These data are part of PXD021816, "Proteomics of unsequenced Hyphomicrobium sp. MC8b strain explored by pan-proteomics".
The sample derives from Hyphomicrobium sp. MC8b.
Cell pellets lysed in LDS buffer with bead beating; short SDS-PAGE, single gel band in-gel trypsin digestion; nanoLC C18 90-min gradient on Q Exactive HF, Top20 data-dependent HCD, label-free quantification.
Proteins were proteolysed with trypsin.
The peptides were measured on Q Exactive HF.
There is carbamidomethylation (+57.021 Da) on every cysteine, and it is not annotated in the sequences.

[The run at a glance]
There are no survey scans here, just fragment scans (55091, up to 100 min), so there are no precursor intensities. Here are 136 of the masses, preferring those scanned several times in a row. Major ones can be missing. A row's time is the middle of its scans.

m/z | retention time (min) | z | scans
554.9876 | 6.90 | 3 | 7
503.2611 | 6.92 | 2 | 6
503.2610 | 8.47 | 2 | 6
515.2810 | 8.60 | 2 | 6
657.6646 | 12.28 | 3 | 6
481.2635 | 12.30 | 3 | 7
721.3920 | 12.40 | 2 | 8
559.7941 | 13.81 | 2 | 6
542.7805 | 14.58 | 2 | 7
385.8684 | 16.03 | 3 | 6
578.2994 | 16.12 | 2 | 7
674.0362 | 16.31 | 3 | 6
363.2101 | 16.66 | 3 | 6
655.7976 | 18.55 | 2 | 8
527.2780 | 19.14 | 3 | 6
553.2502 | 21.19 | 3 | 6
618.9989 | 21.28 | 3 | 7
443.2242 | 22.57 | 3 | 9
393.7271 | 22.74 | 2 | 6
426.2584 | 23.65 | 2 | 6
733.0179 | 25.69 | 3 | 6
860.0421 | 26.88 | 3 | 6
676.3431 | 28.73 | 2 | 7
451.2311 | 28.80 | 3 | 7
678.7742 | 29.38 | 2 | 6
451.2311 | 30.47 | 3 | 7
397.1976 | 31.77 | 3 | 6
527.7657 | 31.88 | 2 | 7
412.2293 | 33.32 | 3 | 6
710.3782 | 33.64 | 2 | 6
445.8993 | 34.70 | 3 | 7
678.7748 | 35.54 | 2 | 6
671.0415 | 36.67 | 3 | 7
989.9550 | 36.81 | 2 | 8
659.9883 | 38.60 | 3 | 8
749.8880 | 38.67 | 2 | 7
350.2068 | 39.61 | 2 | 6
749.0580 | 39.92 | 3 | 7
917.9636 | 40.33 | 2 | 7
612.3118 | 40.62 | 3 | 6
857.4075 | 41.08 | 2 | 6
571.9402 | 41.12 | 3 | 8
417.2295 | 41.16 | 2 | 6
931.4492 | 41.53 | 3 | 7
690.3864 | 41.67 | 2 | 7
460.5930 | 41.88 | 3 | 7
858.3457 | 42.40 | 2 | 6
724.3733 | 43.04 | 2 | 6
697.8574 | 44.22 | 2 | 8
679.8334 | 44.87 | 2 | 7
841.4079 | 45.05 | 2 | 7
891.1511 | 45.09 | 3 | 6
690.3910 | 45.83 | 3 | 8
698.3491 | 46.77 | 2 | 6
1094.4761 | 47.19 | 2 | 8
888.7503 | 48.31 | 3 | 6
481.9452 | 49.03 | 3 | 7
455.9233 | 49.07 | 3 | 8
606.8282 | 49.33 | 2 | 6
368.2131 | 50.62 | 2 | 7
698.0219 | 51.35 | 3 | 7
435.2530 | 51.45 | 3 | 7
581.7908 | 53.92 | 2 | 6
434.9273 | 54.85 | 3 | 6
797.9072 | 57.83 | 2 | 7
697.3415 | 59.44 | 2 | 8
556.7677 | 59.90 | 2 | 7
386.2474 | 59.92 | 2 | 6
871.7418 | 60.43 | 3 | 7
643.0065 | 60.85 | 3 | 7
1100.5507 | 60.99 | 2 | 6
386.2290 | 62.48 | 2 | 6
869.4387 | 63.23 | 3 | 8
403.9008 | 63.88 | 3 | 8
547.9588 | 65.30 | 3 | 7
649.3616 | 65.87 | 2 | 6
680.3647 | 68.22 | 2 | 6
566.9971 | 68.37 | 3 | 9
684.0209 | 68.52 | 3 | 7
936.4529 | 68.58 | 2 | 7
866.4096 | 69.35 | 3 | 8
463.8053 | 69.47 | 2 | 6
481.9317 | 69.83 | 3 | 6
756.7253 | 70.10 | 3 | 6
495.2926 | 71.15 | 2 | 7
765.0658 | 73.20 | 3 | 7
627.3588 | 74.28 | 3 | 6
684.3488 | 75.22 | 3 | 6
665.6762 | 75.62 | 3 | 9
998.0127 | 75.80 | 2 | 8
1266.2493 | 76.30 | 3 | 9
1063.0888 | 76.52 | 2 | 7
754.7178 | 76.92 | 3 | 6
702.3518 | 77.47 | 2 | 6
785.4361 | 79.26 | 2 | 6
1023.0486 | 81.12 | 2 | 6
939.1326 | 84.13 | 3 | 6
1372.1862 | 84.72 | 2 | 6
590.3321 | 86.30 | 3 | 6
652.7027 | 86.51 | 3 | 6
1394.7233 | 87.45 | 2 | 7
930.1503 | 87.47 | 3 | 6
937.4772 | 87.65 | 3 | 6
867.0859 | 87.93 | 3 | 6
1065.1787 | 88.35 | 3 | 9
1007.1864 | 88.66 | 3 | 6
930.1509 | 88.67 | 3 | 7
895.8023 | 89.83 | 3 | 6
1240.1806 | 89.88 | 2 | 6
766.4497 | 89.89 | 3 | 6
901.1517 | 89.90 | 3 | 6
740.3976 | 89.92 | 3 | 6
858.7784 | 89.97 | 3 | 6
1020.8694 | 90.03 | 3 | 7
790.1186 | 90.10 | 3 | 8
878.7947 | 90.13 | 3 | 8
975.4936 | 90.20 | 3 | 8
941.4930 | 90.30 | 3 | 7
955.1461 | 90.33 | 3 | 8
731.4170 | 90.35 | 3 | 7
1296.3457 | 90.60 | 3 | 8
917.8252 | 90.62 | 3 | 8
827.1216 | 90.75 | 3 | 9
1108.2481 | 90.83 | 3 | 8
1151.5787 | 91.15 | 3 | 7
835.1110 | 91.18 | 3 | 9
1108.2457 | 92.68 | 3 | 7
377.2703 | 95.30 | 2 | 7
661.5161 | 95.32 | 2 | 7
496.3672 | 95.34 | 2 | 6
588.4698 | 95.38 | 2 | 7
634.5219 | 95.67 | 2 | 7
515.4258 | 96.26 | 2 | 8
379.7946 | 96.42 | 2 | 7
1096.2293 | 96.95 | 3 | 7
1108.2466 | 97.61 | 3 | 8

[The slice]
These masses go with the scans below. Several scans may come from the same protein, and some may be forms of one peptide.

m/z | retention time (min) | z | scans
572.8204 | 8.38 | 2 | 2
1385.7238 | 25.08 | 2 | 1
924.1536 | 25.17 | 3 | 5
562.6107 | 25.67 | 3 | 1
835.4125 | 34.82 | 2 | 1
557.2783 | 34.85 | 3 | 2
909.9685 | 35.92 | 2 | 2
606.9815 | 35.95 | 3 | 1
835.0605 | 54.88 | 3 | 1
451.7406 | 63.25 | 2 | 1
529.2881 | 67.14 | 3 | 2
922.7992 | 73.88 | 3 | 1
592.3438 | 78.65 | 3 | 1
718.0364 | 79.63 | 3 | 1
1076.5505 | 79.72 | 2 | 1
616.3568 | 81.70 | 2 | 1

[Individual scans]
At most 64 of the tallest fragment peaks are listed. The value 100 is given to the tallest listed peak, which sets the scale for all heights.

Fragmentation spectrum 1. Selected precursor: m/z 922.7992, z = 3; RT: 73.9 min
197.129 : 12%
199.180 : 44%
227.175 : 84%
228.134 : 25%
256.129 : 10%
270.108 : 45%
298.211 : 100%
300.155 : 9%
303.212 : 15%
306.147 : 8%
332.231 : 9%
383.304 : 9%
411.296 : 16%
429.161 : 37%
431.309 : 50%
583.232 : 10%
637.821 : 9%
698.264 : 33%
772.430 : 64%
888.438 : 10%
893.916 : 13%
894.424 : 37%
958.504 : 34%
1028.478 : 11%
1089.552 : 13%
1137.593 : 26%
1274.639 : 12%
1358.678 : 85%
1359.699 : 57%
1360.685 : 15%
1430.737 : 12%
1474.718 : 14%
Rank 1: unassigned

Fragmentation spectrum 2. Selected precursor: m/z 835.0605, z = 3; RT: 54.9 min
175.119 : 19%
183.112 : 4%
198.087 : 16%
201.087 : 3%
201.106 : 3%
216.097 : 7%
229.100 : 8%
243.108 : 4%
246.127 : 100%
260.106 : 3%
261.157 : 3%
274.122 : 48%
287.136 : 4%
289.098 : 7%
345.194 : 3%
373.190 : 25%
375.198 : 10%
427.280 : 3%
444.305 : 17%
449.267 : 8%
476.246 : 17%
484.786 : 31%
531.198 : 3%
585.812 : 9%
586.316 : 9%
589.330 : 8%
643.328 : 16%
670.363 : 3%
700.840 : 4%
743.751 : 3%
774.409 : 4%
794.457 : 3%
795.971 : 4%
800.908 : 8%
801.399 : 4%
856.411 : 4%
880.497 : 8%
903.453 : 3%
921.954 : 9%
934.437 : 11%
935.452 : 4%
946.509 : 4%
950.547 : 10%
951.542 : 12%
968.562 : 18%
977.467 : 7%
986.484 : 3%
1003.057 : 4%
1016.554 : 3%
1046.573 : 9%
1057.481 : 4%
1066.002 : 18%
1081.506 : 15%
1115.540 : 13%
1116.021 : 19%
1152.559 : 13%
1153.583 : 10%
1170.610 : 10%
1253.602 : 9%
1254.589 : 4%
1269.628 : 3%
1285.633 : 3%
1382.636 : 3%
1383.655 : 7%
Rank 1: CLVCQNQSIDDSDAPLAGDLRR (confidence 0.99)
Protein: Cytochrome c-type biogenesis protein (SAMN04488557_4200, A0A1I7NX06, Hyphomicrobium facile)
Fragment matches: 175.119 y1+; 243.108 QN internal; 246.127 a2+; 260.106 VC internal; 274.122 b2+; 289.098 CQ internal; 345.194 a3+; 373.190 b3+; 427.280 y3-NH3+; 444.305 y3+; 449.267 y8++; 484.786 y9++; 531.198 CQNQ internal; 585.812 y11++; 586.316 y11++ M+1; 643.328 y12++; 670.363 y6-NH3+; 700.840 y13++; 800.908 y15++; 856.411 y16-NH3++; 880.497 y8-NH3+; 921.954 y17++; 950.547 y9-H2O+; 951.542 y9-NH3+; 968.562 y9+; 977.467 y18-NH3++; 1057.481 y19-NH3++; 1066.002 y19++; 1115.540 y20++; 1153.583 y11-NH3+; 1170.610 y11+; 1285.633 y12+; 1383.655 y13-NH3+
Probably mixed in: GSAAETAFCNALTNNK [z=2] - 216.097 b3+; 261.157 y2+; 287.136 b4+; 375.198 y3+; 476.246 y4+; 589.330 y5+; 774.409 y7+; 934.437 y8+; 1081.506 y9+; 1253.602 y11+; 1382.636 y12+

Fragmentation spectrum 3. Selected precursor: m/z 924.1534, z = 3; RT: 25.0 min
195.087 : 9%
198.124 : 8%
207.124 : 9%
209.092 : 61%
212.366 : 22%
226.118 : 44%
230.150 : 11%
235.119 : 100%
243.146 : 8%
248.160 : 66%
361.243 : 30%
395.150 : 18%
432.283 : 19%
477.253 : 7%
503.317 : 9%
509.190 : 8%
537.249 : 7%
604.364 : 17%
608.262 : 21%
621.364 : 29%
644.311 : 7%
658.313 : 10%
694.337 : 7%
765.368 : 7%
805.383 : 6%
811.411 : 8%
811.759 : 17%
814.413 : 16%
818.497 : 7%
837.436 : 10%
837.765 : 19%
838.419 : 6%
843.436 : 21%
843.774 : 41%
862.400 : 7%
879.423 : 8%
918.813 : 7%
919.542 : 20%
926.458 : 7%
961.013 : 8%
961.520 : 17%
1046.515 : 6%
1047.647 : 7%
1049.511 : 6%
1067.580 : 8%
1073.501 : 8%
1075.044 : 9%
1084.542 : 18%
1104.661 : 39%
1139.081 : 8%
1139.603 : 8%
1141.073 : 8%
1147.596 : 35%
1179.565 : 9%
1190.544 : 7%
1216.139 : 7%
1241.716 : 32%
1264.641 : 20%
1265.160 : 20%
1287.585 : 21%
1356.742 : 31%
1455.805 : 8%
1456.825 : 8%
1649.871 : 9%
Rank 1: NKPHCNVGTIGHVDHGKTTLTAALTK (confidence 0.99)
Fragment matches: 195.087 GH internal; 207.124 PH-CO internal; 226.118 b2-NH3+; 230.150 y2-H2O+; 235.119 PH internal; 243.146 b2+; 248.160 y2+; 361.243 y3+; 395.150 PHC internal; 432.283 y4+; 477.253 b4+; 503.317 y5+; 509.190 PHCN internal; 604.364 y6+; 608.262 PHCNV internal; 621.364 y12++; 658.313 b12++; 765.368 b14++; 818.497 y8+; 843.436 y24+++; 843.774 y24+++ M+1; 862.400 b16++; 919.542 y9+; 926.458 b17++; 961.013 y19++; 961.520 y19++ M+1; 1047.647 y10+; 1067.580 y21++; 1075.044 b20-H2O++; 1104.661 y11+; 1139.081 y22-NH3++; 1147.596 y22++; 1216.139 y23++; 1241.716 y12+; 1264.641 y24++; 1356.742 y13+; 1455.805 y14+; 1649.871 y16+

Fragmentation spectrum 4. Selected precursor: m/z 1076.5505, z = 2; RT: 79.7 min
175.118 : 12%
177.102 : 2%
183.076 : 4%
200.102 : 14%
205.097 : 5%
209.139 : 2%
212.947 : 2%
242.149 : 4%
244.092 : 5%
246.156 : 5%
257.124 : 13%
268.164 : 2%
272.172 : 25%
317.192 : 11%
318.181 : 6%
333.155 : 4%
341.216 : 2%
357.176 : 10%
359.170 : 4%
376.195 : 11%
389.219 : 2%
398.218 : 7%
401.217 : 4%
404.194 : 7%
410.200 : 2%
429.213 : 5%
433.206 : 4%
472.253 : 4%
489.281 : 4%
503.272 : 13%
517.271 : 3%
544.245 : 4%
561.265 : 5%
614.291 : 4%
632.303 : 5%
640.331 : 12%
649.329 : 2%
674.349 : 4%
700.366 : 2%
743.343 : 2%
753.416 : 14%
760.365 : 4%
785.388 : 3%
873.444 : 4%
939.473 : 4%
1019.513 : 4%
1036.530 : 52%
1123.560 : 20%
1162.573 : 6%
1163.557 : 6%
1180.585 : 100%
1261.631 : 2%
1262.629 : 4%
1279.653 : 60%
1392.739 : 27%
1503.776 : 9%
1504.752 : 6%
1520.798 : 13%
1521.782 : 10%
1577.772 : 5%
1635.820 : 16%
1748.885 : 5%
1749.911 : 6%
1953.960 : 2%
Rank 1: AQGFIDQLVGSPGELHWAAR (confidence 0.99)
Fragment matches: 175.118 y1+; 177.102 GF-CO internal; 183.076 b2-NH3+; 200.102 b2+; 205.097 GF internal; 242.149 QL internal; 244.092 DQ internal; 246.156 y2+; 257.124 b3+; 317.192 y3+; 318.181 GFI internal; 333.155 QGF internal; 341.216 QLV internal; 357.176 IDQ internal; 376.195 a4+; 404.194 b4+; 433.206 GFID internal; 489.281 a5+; 503.272 y4+; 517.271 b5+; 614.291 b6-H2O+; 632.303 b6+; 640.331 y5+; 753.416 y6+; 760.365 b7+; 873.444 b8+; 939.473 y8+; 1019.513 y9-NH3+; 1036.530 y9+; 1123.560 y10+; 1162.573 y11-H2O+; 1163.557 y11-NH3+; 1180.585 y11+; 1261.631 y12-H2O+; 1262.629 y12-NH3+; 1279.653 y12+; 1392.739 y13+; 1503.776 y14-NH3+; 1520.798 y14+; 1635.820 y15+

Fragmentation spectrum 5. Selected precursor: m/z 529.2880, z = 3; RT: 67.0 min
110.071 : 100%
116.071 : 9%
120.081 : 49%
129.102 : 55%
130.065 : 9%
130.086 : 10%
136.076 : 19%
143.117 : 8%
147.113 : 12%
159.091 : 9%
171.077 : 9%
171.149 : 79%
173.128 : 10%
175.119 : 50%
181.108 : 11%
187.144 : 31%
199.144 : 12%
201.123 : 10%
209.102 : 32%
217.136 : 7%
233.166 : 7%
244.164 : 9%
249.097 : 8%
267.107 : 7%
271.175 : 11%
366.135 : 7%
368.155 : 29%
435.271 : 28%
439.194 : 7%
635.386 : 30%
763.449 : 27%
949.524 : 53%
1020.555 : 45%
Rank 1: not identified

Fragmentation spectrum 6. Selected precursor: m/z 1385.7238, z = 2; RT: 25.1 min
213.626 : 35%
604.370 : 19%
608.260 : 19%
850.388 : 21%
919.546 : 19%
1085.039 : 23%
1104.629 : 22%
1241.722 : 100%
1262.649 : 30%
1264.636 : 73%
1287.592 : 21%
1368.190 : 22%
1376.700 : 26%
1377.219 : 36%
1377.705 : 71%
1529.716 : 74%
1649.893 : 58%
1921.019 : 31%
Same neutral mass as scan 3, in a different charge state and at about the same time. Shared peaks include that scan's y6+, y9+, y12+, y16+ and y24++.
Rank 1: NKPHCNVGTIGHVDHGKTTLTAALTK (confidence 0.60)
Fragment matches: 604.370 y6+; 608.260 PHCNV internal; 850.388 b7+; 919.546 y9+; 1241.722 y12+; 1264.636 y24++; 1376.700 prec-H2O++; 1377.219 prec-NH3++; 1529.716 b14+; 1649.893 y16+; 1921.019 y19+

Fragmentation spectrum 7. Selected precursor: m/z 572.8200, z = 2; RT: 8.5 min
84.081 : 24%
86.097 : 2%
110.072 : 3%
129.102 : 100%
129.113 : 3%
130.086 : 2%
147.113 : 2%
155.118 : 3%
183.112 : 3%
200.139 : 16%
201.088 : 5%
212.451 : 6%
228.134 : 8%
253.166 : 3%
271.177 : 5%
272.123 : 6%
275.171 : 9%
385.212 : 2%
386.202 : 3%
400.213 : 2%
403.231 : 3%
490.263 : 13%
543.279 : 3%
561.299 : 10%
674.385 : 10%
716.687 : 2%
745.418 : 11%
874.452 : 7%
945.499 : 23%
Rank 1: no reliable match

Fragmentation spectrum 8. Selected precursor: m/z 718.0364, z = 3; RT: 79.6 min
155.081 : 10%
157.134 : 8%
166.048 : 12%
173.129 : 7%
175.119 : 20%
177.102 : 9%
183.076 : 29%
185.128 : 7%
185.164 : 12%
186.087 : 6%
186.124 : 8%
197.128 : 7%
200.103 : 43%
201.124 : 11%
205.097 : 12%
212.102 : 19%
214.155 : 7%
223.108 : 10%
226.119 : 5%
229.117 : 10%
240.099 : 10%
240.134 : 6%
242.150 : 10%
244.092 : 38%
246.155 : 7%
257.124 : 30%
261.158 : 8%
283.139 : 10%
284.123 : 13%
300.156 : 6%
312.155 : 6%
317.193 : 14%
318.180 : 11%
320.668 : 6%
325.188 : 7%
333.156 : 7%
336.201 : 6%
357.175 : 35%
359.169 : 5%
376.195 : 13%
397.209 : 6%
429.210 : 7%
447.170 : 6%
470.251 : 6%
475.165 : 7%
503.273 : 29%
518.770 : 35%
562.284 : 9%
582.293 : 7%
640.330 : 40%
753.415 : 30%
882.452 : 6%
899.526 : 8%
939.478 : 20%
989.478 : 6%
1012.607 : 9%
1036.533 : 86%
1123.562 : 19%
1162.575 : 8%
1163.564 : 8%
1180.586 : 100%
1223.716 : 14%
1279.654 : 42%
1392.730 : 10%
Same neutral mass as scan 4, in a different charge state and at about the same time. Recurring here: that scan's y5+, y6+, y8+, y9+, y10+, y11+, y12+ and y13+.
Rank 1: AQGFIDQLVGSPGELHWAAR (confidence 0.99)
Fragment matches: 155.081 PG internal; 175.119 y1+; 177.102 GF-CO internal; 183.076 b2-NH3+; 186.087 QG internal; 200.103 b2+; 201.124 ID-CO internal; 205.097 GF internal; 214.155 QL-CO internal; 229.117 ID internal; 240.099 b3-NH3+; 242.150 QL internal; 244.092 DQ internal; 246.155 y2+; 257.124 b3+; 261.158 FI internal; 284.123 PGE internal; 300.156 GEL internal; 312.155 y5-NH3++; 317.193 y3+; 318.180 GFI internal; 320.668 y5++; 333.156 QGF internal; 357.175 IDQ internal; 397.209 PGEL internal; 503.273 y4+; 518.770 y9++; 562.284 y10++; 640.330 y5+; 753.415 y6+; 882.452 y7+; 939.478 y8+; 1036.533 y9+; 1123.562 y10+; 1162.575 y11-H2O+; 1163.564 y11-NH3+; 1180.586 y11+; 1279.654 y12+; 1392.730 y13+

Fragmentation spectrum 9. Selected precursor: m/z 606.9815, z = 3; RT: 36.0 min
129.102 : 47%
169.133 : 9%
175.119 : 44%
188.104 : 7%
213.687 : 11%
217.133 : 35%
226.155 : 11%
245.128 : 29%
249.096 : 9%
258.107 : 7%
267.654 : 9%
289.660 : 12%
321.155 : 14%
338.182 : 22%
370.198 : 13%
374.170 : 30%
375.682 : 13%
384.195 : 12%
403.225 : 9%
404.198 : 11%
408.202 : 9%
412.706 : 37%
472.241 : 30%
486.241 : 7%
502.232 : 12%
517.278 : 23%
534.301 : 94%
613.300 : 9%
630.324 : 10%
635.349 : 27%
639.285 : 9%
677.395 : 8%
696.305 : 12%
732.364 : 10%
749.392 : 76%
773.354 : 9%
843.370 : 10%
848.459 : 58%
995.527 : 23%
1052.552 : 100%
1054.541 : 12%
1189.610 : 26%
Rank 1: KPFEQHGFVNTPVYR (confidence 0.99)
Protein: Cystathionine beta-lyase (SAMN04488557_1462, A0A1I7NBE9, Hyphomicrobium facile)
Fragment matches: 175.119 y1+; 217.133 PF-CO internal; 226.155 b2+; 245.128 PF internal; 258.107 EQ internal; 267.654 y4++; 321.155 y2-NH3+; 338.182 y2+; 374.170 PFE internal; 375.682 b6-NH3++; 384.195 b6++; 412.706 b7++; 486.241 b8++; 502.232 PFEQ internal; 517.278 y4-NH3+; 534.301 y4+; 613.300 b5-NH3+; 630.324 b5+; 635.349 y5+; 639.285 PFEQH internal; 696.305 PFEQHG internal; 732.364 y6-NH3+; 749.392 y6+; 848.459 y7+; 995.527 y8+; 1052.552 y9+; 1189.610 y10+

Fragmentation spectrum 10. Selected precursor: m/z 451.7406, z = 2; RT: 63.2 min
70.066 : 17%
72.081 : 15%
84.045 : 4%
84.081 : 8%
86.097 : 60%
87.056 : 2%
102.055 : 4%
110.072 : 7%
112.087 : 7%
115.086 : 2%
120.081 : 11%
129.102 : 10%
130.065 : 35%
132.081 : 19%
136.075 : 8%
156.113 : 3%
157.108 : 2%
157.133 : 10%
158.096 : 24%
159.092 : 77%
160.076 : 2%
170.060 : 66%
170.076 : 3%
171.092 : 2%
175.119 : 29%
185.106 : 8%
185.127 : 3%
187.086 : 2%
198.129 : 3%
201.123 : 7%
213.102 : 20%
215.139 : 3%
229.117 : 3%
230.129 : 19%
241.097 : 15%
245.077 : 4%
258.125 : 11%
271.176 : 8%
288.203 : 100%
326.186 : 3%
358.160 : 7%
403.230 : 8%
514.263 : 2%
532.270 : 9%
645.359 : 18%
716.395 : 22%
Rank 1: WALEDLR (confidence 0.99)
Protein: Methylthioribose-1-phosphate isomerase (mtnA, A0A1I7MYN7, Hyphomicrobium facile)
Fragment matches: 84.045 immonium E-H2O; 86.097 immonium L/I; 102.055 immonium E; 112.087 immonium R-NH3; 157.108 y1-H2O+; 157.133 AL-CO internal; 159.092 immonium W; 175.119 y1+; 185.127 AL internal; 201.123 DL-CO internal; 229.117 DL internal; 230.129 a2+; 245.077 ED internal; 258.125 b2+; 271.176 y2-NH3+; 288.203 y2+; 358.160 LED internal; 403.230 y3+; 514.263 y4-H2O+; 532.270 y4+; 645.359 y5+; 716.395 y6+

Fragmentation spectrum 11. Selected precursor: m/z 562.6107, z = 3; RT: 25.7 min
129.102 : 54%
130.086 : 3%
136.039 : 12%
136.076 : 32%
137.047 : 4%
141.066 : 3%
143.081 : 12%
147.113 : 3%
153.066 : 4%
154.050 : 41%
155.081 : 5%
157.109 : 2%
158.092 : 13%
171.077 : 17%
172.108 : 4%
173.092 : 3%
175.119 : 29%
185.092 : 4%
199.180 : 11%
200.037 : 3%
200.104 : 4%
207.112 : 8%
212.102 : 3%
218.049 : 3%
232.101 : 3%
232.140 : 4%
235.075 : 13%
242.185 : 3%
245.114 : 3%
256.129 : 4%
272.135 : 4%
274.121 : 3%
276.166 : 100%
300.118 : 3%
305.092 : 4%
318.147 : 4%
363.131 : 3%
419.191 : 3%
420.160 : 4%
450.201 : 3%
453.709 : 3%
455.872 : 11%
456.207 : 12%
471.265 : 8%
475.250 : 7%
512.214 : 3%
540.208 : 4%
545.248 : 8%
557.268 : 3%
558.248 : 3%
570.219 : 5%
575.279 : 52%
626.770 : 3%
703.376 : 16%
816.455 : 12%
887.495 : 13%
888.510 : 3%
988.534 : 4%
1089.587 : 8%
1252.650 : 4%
Rank 1: SM[+15.9949]QAYTTAIKPSDTR (confidence 0.99)
Fragment matches: 136.076 immonium Y; 155.081 TA-H2O internal; 157.109 y1-H2O+; 158.092 y1-NH3+; 171.077 b2-CH4SO+; 172.108 QA-CO internal; 173.092 TA internal; 175.119 y1+; 185.092 PS internal; 200.104 QA internal; 235.075 b2+; 242.185 IK internal; 276.166 y2+; 300.118 PSD internal; 363.131 b3+; 557.268 y5-H2O+; 558.248 y5-NH3+; 575.279 y5+; 703.376 y6+; 816.455 y7+; 887.495 y8+; 988.534 y9+; 1089.587 y10+; 1252.650 y11+

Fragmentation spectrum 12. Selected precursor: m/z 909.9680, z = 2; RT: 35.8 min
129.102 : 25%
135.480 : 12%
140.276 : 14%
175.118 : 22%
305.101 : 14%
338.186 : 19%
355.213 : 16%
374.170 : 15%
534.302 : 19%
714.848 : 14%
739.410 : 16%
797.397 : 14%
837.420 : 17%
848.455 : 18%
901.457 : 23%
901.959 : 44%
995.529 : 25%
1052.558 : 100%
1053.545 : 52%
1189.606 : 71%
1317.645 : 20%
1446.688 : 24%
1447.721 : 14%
The same neutral mass as scan 9, at another charge and at about the same time. Shared peaks include that scan's y1+, y2+, y4+, y7+, y8+, y9+ and y10+.
Rank 1: KPFEQHGFVNTPVYR (confidence 0.99)
Protein: Cystathionine beta-lyase (SAMN04488557_1462, A0A1I7NBE9, Hyphomicrobium facile)
Fragment matches: 175.118 y1+; 338.186 y2+; 355.213 b3-H2O+; 374.170 PFE internal; 534.302 y4+; 714.848 y12-H2O++; 797.397 y13++; 837.420 y14-NH3++; 848.455 y7+; 901.457 prec-NH3++; 901.959 prec-NH3++ M+1; 995.529 y8+; 1052.558 y9+; 1189.606 y10+; 1317.645 y11+; 1446.688 y12+

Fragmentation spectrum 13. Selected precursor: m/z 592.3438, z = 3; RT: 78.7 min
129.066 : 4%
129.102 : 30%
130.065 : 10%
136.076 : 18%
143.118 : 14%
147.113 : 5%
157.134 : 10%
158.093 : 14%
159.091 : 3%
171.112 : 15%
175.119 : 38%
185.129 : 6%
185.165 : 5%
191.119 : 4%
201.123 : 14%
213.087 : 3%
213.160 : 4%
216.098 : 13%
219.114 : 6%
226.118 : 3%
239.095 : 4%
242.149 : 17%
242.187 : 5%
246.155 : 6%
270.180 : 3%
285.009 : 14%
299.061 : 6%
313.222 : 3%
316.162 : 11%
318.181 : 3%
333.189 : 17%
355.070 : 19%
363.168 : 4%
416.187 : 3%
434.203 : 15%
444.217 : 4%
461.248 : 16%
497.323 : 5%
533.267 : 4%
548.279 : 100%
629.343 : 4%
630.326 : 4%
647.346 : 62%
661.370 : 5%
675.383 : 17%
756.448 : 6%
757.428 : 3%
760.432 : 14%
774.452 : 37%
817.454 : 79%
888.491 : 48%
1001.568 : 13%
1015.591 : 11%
Rank 1: LKNTFAVIAGLVSQSAR (confidence 0.98)
Protein: histidine kinase (SAMN04488557_1678, A0A1I7NDN2, Hyphomicrobium facile)
Fragment matches: 129.066 AG internal; 143.118 AV-CO internal; 157.134 IA-CO internal; 158.093 y1-NH3+; 171.112 AV internal; 175.119 y1+; 185.129 IA internal; 185.165 VI-CO internal; 191.119 FA-CO internal; 213.160 VI internal; 216.098 NT internal; 219.114 FA internal; 242.149 IAG internal; 242.187 b2+; 246.155 y2+; 270.180 GLV internal; 316.162 y3-NH3+; 318.181 FAV internal; 333.189 y3+; 363.168 NTF internal; 434.203 NTFA internal; 444.217 y4-NH3+; 461.248 y4+; 548.279 y5+; 629.343 y6-H2O+; 630.326 y6-NH3+; 647.346 y6+; 675.383 b6+; 756.448 b7-H2O+; 757.428 b7-NH3+; 760.432 y7+; 774.452 b7+; 817.454 y8+; 888.491 y9+; 1001.568 y10+; 1015.591 b10+

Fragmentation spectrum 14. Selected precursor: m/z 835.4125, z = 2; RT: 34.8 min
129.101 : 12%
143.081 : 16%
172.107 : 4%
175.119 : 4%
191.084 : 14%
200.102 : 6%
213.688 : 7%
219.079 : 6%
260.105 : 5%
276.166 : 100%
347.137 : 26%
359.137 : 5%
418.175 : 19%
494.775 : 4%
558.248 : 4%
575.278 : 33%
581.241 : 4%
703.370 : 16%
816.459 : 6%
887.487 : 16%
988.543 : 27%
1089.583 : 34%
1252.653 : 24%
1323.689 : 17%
Compared with scan 11, the neutral mass is about 16.00 Da lighter. Shared peaks include scan 11's y2+, y5+, y6+, y7+, y8+, y9+, y10+ and y11+. Moved by the same mass: scan 11's b2+ to 219.079, b3+ to 347.137.
Rank 1: SMQAYTTAIKPSDTR (confidence 0.99)
Fragment matches: 172.107 QA-CO internal; 175.119 y1+; 191.084 a2+; 200.102 QA internal; 219.079 b2+; 260.105 MQ internal; 276.166 y2+; 347.137 b3+; 418.175 b4+; 494.775 y9++; 558.248 y5-NH3+; 575.278 y5+; 581.241 b5+; 703.370 y6+; 816.459 y7+; 887.487 y8+; 988.543 y9+; 1089.583 y10+; 1252.653 y11+; 1323.689 y12+

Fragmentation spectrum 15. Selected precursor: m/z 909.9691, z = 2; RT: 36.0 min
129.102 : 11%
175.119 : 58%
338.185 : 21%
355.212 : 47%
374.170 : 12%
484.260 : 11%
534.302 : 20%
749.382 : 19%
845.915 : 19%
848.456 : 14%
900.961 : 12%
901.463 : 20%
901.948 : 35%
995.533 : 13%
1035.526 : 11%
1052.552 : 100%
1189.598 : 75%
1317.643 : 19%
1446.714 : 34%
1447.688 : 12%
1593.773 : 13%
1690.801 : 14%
The same neutral mass as scan 9, in a different charge state and at about the same time. The peaks in common include that scan's y1+, y2+, y4+, y6+, y7+, y8+, y9+ and y10+.
Rank 1: KPFEQHGFVNTPVYR (confidence 0.99)
Protein: Cystathionine beta-lyase (SAMN04488557_1462, A0A1I7NBE9, Hyphomicrobium facile)
Fragment matches: 175.119 y1+; 338.185 y2+; 355.212 b3-H2O+; 374.170 PFE internal; 484.260 b4-H2O+; 534.302 y4+; 749.382 y6+; 845.915 y14++; 848.456 y7+; 900.961 prec-H2O++; 901.463 prec-NH3++; 995.533 y8+; 1035.526 y9-NH3+; 1052.552 y9+; 1189.598 y10+; 1446.714 y12+; 1593.773 y13+; 1690.801 y14+

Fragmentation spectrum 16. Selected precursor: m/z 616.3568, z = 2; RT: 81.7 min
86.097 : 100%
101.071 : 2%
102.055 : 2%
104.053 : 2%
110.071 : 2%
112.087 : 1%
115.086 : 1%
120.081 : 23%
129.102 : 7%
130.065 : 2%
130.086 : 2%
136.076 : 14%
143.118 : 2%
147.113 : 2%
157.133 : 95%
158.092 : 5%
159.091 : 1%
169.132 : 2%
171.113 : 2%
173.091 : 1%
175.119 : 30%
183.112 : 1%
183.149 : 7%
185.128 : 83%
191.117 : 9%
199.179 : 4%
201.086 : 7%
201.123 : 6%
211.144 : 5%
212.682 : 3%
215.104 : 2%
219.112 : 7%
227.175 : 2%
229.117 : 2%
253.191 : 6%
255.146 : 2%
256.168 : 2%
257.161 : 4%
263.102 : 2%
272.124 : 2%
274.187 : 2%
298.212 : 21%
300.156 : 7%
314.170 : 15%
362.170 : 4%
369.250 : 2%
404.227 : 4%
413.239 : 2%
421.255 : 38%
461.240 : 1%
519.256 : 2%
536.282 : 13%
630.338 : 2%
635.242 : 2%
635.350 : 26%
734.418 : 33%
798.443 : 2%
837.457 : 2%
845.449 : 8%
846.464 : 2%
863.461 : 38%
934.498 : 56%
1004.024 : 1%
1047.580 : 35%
Rank 1: AILAEVVDFVR (confidence 0.99)
Fragment matches: 86.097 immonium L/I; 102.055 immonium E; 112.087 immonium R-NH3; 120.081 immonium F; 157.133 a2+; 158.092 y1-NH3+; 173.091 AE-CO internal; 175.119 y1+; 185.128 b2+; 199.179 IL-CO internal; 201.086 AE internal; 201.123 EV-CO internal; 215.104 VD internal; 227.175 IL internal; 229.117 EV internal; 257.161 y2-NH3+; 263.102 DF internal; 274.187 y2+; 298.212 b3+; 300.156 AEV internal; 314.170 LAE internal; 362.170 VDF internal; 369.250 b4+; 404.227 y3-NH3+; 413.239 LAEV internal; 421.255 y3+; 461.240 VVDF internal; 519.256 y4-NH3+; 536.282 y4+; 635.350 y5+; 734.418 y6+; 845.449 y7-H2O+; 863.461 y7+; 934.498 y8+; 1047.580 y9+

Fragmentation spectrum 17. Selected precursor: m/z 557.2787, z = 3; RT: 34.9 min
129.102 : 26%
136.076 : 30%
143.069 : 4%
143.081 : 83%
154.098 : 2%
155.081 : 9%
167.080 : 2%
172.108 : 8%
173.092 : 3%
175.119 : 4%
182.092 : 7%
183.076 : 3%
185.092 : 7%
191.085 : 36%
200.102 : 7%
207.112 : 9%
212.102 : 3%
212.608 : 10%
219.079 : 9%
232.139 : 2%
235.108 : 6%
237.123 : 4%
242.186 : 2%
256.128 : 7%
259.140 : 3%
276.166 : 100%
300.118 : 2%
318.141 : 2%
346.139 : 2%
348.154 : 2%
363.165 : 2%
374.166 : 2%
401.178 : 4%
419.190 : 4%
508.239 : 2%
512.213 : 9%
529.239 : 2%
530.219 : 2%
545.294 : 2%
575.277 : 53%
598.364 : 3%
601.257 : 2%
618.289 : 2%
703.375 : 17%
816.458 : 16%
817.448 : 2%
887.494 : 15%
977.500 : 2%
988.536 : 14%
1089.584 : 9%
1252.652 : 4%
Same neutral mass as scan 14, in a different charge state and at about the same time. The peaks in common include that scan's y2+, y5+, y6+, y7+, y8+, y9+, y10+ and y11+.
Rank 1: SMQAYTTAIKPSDTR (confidence 0.99)
Fragment matches: 136.076 immonium Y; 155.081 TA-H2O internal; 167.080 PS-H2O internal; 172.108 QA-CO internal; 173.092 TA internal; 175.119 y1+; 185.092 PS internal; 191.085 a2+; 200.102 QA internal; 207.112 AY-CO internal; 219.079 b2+; 235.108 AY internal; 242.186 IK internal; 259.140 y2-NH3+; 276.166 y2+; 300.118 PSD internal; 363.165 QAY internal; 374.166 y3-NH3+; 545.294 y10++; 575.277 y5+; 703.375 y6+; 816.458 y7+; 887.494 y8+; 988.536 y9+; 1089.584 y10+; 1252.652 y11+

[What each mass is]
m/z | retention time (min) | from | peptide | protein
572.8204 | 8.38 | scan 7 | no label | -
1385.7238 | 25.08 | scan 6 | NKPHCNVGTIGHVDHGKTTLTAALTK (uncertain) | -
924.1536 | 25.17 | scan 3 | NKPHCNVGTIGHVDHGKTTLTAALTK | -
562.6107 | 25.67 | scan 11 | SM[+15.9949]QAYTTAIKPSDTR | -
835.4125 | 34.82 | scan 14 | SMQAYTTAIKPSDTR | -
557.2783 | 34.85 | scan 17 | SMQAYTTAIKPSDTR | -
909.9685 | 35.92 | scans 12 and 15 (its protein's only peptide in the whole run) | KPFEQHGFVNTPVYR | Cystathionine beta-lyase (A0A1I7NBE9) (rests on one peptide)
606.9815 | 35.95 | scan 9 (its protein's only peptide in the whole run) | KPFEQHGFVNTPVYR | Cystathionine beta-lyase (A0A1I7NBE9) (rests on one peptide)
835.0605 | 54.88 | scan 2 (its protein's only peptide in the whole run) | CLVCQNQSIDDSDAPLAGDLRR | Cytochrome c-type biogenesis protein (A0A1I7NX06) (rests on one peptide)
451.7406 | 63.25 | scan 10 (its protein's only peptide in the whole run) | WALEDLR | mtnA (rests on one peptide)
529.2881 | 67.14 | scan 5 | no label | -
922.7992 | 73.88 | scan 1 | no label | -
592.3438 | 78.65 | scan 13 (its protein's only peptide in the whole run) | LKNTFAVIAGLVSQSAR | histidine kinase (A0A1I7NDN2) (rests on one peptide)
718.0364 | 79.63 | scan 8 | AQGFIDQLVGSPGELHWAAR | -
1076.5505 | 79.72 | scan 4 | AQGFIDQLVGSPGELHWAAR | -
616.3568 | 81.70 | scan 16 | AILAEVVDFVR | -